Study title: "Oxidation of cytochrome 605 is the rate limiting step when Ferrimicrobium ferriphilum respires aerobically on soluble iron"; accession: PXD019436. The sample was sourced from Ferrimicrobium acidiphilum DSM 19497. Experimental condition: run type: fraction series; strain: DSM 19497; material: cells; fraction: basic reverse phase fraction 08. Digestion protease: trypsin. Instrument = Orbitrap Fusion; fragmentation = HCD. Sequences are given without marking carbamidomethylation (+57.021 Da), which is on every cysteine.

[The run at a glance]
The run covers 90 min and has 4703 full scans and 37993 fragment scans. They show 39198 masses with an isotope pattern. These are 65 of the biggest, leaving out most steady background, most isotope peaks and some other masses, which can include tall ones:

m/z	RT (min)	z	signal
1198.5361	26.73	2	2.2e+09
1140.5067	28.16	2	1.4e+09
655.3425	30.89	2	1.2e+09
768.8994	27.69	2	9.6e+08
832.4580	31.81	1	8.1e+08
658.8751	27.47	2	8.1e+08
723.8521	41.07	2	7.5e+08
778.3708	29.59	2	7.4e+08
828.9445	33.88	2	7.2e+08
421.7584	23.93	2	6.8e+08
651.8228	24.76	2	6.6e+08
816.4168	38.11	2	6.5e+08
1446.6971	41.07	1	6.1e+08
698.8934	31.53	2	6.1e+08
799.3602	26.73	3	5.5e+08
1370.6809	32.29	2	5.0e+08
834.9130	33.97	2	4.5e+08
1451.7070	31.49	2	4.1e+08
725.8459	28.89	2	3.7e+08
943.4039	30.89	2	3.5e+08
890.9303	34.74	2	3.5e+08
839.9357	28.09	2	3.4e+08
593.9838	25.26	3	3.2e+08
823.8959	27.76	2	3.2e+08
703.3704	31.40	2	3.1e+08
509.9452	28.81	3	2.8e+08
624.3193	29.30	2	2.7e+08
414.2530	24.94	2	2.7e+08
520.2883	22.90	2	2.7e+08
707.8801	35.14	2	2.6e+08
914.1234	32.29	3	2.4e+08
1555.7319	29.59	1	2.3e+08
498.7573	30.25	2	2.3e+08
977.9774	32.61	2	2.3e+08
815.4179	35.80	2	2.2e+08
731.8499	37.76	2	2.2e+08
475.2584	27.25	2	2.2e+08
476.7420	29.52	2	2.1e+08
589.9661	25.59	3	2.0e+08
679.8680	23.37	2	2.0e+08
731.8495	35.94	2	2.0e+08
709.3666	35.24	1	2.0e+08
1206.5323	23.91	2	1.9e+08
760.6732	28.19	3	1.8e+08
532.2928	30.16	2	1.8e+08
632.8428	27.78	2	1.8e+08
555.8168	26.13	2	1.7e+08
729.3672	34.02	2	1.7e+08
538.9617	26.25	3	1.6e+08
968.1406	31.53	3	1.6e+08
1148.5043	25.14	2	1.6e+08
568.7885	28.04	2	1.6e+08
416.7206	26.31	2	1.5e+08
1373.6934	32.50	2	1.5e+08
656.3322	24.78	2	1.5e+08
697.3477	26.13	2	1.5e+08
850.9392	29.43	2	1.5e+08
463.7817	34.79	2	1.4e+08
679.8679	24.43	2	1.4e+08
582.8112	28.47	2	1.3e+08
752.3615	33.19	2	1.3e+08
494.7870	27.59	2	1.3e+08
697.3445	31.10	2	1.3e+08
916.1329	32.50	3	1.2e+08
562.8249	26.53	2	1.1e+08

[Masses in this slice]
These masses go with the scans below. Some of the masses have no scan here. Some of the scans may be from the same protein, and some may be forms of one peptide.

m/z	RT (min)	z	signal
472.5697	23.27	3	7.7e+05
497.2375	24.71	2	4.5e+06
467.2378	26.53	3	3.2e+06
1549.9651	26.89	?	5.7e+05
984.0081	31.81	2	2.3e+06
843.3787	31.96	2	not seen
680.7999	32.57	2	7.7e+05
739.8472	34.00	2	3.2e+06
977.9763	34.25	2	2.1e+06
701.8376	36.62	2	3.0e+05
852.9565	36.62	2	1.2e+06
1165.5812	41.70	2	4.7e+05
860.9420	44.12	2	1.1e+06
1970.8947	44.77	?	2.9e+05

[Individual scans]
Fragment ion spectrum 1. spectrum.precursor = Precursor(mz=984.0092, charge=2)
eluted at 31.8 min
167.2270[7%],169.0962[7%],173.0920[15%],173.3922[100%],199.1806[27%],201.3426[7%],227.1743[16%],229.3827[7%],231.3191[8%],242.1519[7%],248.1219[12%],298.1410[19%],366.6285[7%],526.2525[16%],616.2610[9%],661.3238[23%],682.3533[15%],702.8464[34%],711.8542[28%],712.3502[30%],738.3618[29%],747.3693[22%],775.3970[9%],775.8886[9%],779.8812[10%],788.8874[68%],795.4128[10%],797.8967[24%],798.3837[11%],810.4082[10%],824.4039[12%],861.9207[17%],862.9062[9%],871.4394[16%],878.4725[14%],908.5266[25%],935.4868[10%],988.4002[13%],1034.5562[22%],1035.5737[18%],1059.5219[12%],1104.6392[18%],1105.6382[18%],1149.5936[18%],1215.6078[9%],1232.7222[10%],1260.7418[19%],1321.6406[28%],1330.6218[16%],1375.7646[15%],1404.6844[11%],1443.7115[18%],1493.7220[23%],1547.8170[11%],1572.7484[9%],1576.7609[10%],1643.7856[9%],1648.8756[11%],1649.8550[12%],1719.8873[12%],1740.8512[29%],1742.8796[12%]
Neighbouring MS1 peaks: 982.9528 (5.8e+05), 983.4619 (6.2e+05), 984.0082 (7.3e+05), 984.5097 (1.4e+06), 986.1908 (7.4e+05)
First choice: LLPAEIDRPVGVDGDTATAG
Conf.: confident, 99%
Competing matches: none
Ions assigned: 1740.8512: y18 | 199.1806: a2 | 908.5266: b8 | 1260.7418: b12 | 298.1410: int PAE | 1105.6382: b10 13C | 1104.6392: b10 | 1443.7115: y15 | 861.9207: y18-H2O++ | 1330.6218: y14 | 227.1743: b2 | 526.2525: int PAEID | 1375.7646: b13 | 682.3533: int PAEIDR | 1719.8873: b17 | 248.1219: y3 | 1547.8170: b15 | 1648.8756: b16 | 1643.7856: y17 | 1572.7484: y16 | 1215.6078: y13

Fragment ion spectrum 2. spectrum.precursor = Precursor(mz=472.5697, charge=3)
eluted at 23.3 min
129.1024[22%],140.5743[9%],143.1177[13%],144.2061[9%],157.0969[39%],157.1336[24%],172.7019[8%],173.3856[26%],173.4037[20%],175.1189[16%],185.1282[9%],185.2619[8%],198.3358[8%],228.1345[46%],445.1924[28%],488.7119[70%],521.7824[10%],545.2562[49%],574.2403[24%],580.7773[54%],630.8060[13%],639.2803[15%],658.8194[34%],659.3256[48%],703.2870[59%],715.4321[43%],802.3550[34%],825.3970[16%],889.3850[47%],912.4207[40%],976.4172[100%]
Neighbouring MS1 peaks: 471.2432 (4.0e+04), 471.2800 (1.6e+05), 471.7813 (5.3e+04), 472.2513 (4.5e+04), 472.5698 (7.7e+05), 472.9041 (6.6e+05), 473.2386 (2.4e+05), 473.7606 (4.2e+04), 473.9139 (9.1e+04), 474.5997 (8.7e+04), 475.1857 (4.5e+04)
First choice: VGVAISSVEDM[+15.9949]HR
Conf.: confident, 99%
Competing matches: none
Ions assigned: 976.4172: y8 | 488.7119: y8++ | 703.2870: y5 | 580.7773: y10++ | 545.2562: y9++ | 659.3256: y12++ 13C | 889.3850: y7 | 228.1345: int GVA | 912.4207: y8-CH4SO | 157.0969: b2 | 658.8194: y12++ | 802.3550: y6 | 445.1924: y7++ | 574.2403: y4 | 157.1336: int AI-CO | 129.1024: a2 | 175.1189: y1 | 185.1282: int AI

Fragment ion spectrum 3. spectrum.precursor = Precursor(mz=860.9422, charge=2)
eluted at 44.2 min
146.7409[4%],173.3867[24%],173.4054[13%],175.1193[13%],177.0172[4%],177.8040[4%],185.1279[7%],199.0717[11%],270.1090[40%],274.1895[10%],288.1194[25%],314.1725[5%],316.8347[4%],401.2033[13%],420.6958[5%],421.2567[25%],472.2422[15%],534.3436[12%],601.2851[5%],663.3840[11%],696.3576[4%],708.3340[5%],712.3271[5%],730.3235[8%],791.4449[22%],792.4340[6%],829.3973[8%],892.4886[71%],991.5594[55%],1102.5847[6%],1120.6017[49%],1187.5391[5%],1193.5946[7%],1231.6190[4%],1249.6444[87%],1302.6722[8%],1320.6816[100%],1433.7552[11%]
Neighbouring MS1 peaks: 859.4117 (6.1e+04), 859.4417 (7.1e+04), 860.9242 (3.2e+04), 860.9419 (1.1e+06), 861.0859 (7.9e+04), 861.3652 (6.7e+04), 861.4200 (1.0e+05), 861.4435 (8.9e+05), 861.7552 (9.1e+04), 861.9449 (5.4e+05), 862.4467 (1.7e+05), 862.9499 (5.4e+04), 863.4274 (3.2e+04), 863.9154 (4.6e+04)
First choice: DTALAEEVTQELFVR
Conf.: confident, 99%
Competing matches: none
Ions assigned: 1320.6816: y11 | 1249.6444: y10 | 892.4886: y7 | 991.5594: y8 | 1120.6017: y9 | 270.1090: b3-H2O | 421.2567: y3 | 288.1194: b3 | 791.4449: y6 | 472.2422: b5 | 175.1193: y1 | 401.2033: b4 | 534.3436: y4 | 199.0717: b2-H2O | 1433.7552: y12 | 663.3840: y5 | 274.1895: y2 | 829.3973: b8 | 730.3235: b7 | 1302.6722: y11-H2O | 185.1279: int AL | 1102.5847: y9-H2O | 1187.5391: b11 | 314.1725: int LAE | 601.2851: b6

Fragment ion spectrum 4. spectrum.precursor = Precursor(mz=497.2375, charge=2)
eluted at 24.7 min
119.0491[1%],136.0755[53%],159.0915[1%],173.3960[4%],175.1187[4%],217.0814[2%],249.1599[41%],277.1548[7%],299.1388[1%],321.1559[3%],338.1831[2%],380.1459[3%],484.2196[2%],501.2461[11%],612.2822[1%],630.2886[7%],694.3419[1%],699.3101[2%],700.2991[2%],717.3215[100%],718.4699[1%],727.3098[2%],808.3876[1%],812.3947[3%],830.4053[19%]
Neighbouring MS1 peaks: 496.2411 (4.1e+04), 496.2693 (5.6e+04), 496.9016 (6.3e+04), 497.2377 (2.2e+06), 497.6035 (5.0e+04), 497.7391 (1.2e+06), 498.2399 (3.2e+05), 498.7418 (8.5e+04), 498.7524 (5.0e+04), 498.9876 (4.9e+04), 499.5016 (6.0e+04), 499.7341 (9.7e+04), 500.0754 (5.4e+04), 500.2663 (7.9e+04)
First choice: YLSEYYR
Conf.: confident, 99%
Competing matches: none
Ions assigned: 717.3215: y5 | 136.0755: imm(Y) | 249.1599: a2 | 830.4053: y6 | 501.2461: y3 | 277.1548: b2 | 630.2886: y4 | 175.1187: y1 | 812.3947: y6-H2O | 321.1559: y2-NH3 | 380.1459: int SEY | 699.3101: y5-H2O | 484.2196: y3-NH3 | 338.1831: y2 | 217.0814: int SE | 700.2991: y5-NH3 | 612.2822: y4-H2O

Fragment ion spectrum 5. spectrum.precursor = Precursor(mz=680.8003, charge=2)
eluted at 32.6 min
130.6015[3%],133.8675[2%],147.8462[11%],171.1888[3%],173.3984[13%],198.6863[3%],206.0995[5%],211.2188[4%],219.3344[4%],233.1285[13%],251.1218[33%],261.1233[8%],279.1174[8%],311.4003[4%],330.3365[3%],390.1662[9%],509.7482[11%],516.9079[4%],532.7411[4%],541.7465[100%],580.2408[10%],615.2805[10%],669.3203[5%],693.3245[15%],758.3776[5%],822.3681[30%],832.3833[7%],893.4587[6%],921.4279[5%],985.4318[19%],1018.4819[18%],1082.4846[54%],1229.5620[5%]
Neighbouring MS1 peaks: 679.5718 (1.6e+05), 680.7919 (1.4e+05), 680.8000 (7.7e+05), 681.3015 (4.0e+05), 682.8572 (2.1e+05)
First choice: MFPYELEM[+15.9949]ER
Conf.: confident, 99%
Competing matches: none
Ions assigned: 541.7465: y8++ | 1082.4846: y8 | 251.1218: a2 | 822.3681: y6 | 985.4318: y7 | 1018.4819: y8-CH4SO | 693.3245: y5 | 233.1285: int PY-CO | 509.7482: y8-CH4SO++ | 615.2805: y9++ | 580.2408: y4 | 390.1662: int PYE | 279.1174: b2 | 261.1233: int PY | 1229.5620: y9 | 921.4279: y7-CH4SO | 532.7411: y8-H2O++

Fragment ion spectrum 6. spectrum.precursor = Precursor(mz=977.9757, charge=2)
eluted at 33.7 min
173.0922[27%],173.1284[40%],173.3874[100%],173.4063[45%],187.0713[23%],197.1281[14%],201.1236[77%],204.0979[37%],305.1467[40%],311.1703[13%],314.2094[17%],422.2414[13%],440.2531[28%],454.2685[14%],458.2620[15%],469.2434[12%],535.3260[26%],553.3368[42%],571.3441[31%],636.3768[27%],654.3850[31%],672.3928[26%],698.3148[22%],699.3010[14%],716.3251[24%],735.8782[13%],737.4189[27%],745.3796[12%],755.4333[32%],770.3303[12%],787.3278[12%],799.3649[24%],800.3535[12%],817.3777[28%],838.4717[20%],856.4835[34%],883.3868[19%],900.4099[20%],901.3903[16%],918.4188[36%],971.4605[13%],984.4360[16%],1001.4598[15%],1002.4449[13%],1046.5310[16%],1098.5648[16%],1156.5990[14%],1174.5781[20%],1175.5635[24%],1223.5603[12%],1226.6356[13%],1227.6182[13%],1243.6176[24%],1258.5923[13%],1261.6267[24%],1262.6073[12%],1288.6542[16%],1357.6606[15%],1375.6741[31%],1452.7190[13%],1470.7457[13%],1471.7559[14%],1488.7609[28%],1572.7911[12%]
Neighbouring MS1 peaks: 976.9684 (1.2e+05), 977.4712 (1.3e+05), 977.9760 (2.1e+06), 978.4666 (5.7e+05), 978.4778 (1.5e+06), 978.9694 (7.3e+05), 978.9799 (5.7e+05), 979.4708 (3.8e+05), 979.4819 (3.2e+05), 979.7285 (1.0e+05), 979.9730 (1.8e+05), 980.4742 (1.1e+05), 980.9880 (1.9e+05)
First choice: no peptide assigned

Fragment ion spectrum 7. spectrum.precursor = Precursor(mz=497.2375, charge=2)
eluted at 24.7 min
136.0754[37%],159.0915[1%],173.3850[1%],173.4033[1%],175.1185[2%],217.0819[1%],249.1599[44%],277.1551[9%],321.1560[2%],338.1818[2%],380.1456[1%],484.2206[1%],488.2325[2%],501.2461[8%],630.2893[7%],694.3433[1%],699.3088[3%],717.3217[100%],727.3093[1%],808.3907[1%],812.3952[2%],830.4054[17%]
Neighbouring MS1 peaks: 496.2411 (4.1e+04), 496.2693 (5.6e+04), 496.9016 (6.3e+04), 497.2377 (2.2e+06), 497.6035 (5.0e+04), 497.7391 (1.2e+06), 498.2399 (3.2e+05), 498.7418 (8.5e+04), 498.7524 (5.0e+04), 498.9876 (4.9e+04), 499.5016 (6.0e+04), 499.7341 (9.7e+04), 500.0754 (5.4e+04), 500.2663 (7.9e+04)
The same precursor as scan 4 and at about the same time. Recurring here: scan 4's b2, y1, y2, y3, y4, y5 and y6.
First choice: YLSEYYR
Conf.: confident, 99%
Competing matches: none
Ions assigned: 717.3217: y5 | 249.1599: a2 | 136.0754: imm(Y) | 830.4054: y6 | 277.1551: b2 | 501.2461: y3 | 630.2893: y4 | 699.3088: y5-H2O | 175.1185: y1 | 488.2325: precursor-H2O++ | 812.3952: y6-H2O | 338.1818: y2 | 321.1560: y2-NH3 | 380.1456: int SEY | 484.2206: y3-NH3 | 217.0819: int SE

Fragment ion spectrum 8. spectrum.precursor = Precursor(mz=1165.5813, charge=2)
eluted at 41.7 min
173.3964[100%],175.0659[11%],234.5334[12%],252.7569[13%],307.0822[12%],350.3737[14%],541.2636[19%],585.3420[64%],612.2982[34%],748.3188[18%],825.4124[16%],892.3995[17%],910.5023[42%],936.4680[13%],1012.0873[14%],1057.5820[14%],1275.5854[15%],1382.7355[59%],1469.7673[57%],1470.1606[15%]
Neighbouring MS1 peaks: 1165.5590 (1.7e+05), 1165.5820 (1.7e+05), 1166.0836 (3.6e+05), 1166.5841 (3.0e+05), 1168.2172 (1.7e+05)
First choice: FVDEQEISPEVFPIDPALQ[+0.9840]R
Conf.: probable, 85%
Competing matches: none
Ions assigned: 585.3420: y5 | 1382.7355: y12 | 1469.7673: y13 | 910.5023: y8 | 748.3188: b6 | 1057.5820: y9

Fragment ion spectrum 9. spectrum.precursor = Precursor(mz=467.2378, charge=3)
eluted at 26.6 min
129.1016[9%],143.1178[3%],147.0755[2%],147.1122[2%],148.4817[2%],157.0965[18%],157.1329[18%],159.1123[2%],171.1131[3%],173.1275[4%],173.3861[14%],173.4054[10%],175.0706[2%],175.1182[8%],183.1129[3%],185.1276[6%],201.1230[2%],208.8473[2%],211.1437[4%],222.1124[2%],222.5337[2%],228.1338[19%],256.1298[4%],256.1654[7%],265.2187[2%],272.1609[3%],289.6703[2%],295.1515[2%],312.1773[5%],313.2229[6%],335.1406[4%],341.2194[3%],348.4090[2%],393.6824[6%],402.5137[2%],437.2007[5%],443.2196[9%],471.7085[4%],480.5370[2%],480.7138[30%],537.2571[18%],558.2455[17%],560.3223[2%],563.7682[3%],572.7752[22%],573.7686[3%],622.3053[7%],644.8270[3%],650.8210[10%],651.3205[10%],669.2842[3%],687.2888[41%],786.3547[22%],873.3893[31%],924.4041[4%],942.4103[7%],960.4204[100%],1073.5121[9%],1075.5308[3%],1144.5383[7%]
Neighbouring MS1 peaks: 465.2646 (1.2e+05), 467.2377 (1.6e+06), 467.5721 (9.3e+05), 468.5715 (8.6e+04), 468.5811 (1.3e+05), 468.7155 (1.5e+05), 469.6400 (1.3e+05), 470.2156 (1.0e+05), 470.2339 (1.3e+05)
Compared with scan 2, the neutral mass is about 16.00 Da lighter. The peaks in common include that scan's b2 and y1. Moved by the same mass, divided by the ion's charge: that scan's y4 to 558.2455, y5 to 687.2888, y6 to 786.3547, y7 to 873.3893, y7++ to 437.2007.
First choice: VGVAISSVEDMHR
Conf.: confident, 99%
Competing matches: none
Ions assigned: 960.4204: y8 | 687.2888: y5 | 873.3893: y7 | 480.7138: y8++ | 572.7752: y10++ | 786.3547: y6 | 228.1338: int GVA | 537.2571: y9++ | 157.0965: b2 | 157.1329: int AI-CO | 558.2455: y4 | 651.3205: y12++ 13C | 650.8210: y12++ | 129.1016: a2 | 1073.5121: y9 | 443.2196: y3 | 175.1182: y1 | 256.1654: b3 | 622.3053: y11++ | 1144.5383: y10 | 942.4103: y8-H2O | 185.1276: int AI | 393.6824: y6++ | 437.2007: y7++ | 312.1773: y2 | 173.1275: int IS-CO | 335.1406: y5-H2O++ | 471.7085: y8-H2O++ | 171.1131: int VA | 183.1129: int IS-H2O | 341.2194: int GVAI | 143.1178: int VA-CO | 272.1609: int AIS | 669.2842: y5-H2O | 563.7682: y10-H2O++ | 201.1230: int IS | 222.1124: y3++ | 295.1515: y2-NH3 | 175.0706: int SS | 147.0755: int SS-CO

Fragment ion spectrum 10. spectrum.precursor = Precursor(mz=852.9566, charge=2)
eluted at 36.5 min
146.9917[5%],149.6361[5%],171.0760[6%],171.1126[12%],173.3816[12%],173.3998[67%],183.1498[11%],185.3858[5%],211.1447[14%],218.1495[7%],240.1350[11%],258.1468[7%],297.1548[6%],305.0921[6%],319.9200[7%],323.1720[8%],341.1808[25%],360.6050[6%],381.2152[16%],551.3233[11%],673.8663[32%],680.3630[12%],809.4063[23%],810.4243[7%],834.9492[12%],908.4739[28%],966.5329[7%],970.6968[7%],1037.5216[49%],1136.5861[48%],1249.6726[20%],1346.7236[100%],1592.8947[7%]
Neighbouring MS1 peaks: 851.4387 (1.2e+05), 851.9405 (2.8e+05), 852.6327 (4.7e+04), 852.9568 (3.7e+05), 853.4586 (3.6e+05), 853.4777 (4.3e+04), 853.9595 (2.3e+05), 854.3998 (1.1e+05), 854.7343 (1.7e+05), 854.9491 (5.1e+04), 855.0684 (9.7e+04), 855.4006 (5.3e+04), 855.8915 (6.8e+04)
First choice: IGSTPLVEVEEGIYAK
Conf.: confident, 99%
Competing matches: none
Ions assigned: 1346.7236: y12 | 1037.5216: y9 | 1136.5861: y10 | 673.8663: y12++ | 908.4739: y8 | 341.1808: b4-H2O | 809.4063: y7 | 1249.6726: y11 | 381.2152: y3 | 211.1447: int PL | 171.1126: b2 | 680.3630: y6 | 551.3233: y5 | 240.1350: b3-H2O | 183.1498: int PL-CO | 218.1495: y2 | 258.1468: b3

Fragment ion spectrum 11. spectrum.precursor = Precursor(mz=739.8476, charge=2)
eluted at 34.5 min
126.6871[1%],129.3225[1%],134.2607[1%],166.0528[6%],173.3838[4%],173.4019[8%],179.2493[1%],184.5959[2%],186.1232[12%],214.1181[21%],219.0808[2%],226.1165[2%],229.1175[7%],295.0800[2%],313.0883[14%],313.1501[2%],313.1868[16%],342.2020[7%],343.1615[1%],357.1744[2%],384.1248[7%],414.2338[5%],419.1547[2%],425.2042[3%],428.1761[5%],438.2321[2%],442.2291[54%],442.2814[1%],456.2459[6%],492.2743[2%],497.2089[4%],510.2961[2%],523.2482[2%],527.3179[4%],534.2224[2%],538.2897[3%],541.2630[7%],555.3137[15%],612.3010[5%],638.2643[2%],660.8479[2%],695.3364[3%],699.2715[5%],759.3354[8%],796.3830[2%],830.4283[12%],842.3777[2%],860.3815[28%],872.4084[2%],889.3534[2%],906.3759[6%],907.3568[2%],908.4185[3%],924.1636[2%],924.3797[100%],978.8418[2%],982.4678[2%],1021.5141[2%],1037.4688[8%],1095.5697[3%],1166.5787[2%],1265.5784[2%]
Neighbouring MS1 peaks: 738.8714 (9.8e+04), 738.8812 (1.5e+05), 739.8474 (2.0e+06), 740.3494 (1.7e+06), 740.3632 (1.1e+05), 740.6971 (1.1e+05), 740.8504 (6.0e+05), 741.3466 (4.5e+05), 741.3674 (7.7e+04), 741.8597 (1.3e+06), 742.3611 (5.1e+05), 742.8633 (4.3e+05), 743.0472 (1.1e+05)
First choice: not identified

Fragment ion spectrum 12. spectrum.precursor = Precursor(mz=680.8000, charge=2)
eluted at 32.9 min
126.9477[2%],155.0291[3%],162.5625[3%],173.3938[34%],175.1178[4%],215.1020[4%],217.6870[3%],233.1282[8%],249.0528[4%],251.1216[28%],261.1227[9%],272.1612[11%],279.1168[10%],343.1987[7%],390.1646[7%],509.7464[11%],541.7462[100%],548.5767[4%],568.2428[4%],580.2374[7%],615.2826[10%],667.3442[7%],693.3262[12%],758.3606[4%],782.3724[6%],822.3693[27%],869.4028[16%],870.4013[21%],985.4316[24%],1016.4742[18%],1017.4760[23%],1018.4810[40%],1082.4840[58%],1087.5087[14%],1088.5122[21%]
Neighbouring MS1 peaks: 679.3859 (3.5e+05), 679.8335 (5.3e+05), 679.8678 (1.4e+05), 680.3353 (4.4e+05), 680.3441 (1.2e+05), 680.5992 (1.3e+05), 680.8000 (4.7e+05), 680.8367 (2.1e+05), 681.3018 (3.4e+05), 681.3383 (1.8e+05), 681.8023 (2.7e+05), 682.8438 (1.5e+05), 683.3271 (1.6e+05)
The same precursor as scan 5 and at about the same time. Recurring here: that scan's b2, y4, y5, y6, y7, y8, y8++ and y9++.
First choice: MFPYELEM[+15.9949]ER
Conf.: confident, 99%
Competing matches: none
Ions assigned: 541.7462: y8++ | 1082.4840: y8 | 1018.4810: y8-CH4SO | 251.1216: a2 | 822.3693: y6 | 985.4316: y7 | 693.3262: y5 | 509.7464: y8-CH4SO++ | 279.1168: b2 | 615.2826: y9++ | 261.1227: int PY | 233.1282: int PY-CO | 580.2374: y4 | 390.1646: int PYE | 175.1178: y1

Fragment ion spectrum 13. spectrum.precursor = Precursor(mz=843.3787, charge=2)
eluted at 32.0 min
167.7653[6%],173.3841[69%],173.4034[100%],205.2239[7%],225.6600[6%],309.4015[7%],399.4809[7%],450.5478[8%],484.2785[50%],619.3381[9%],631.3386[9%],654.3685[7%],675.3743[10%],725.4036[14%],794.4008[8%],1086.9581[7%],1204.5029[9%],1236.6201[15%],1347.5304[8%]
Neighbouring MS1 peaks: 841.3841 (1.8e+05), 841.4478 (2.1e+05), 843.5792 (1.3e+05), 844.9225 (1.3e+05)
First choice: not identified

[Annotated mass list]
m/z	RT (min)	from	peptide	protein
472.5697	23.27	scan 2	VGVAISSVEDM[+15.9949]HR	scpA1
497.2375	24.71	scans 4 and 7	YLSEYYR	cysK
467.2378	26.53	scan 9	VGVAISSVEDMHR	scpA1
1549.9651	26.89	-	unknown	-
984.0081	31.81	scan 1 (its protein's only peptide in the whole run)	LLPAEIDRPVGVDGDTATAG	mdtG1 (rests on one peptide)
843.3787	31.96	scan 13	unknown	-
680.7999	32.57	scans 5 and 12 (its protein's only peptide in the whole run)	MFPYELEM[+15.9949]ER	gpx1 (rests on one peptide)
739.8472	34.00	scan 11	unknown	-
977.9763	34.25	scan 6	unknown	-
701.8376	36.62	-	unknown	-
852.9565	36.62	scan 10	IGSTPLVEVEEGIYAK	cysK
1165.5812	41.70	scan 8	FVDEQEISPEVFPIDPALQ[+0.9840]R	scpA1
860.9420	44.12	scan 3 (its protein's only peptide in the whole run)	DTALAEEVTQELFVR	sigK (rests on one peptide)
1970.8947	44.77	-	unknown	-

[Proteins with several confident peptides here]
- Scans 2, 8 and 9: 2 peptides of Methylmalonyl-CoA mutase (scpA1, A0A0D8FXW3). These scans cover residues 106-118 and 438-457 of its 523 residues.
- Scans 4, 7 and 10: 2 peptides of Cysteine synthase (cysK, A0A0D8FVF2). These scans cover residues 13-28 and 294-300 of its 306 residues.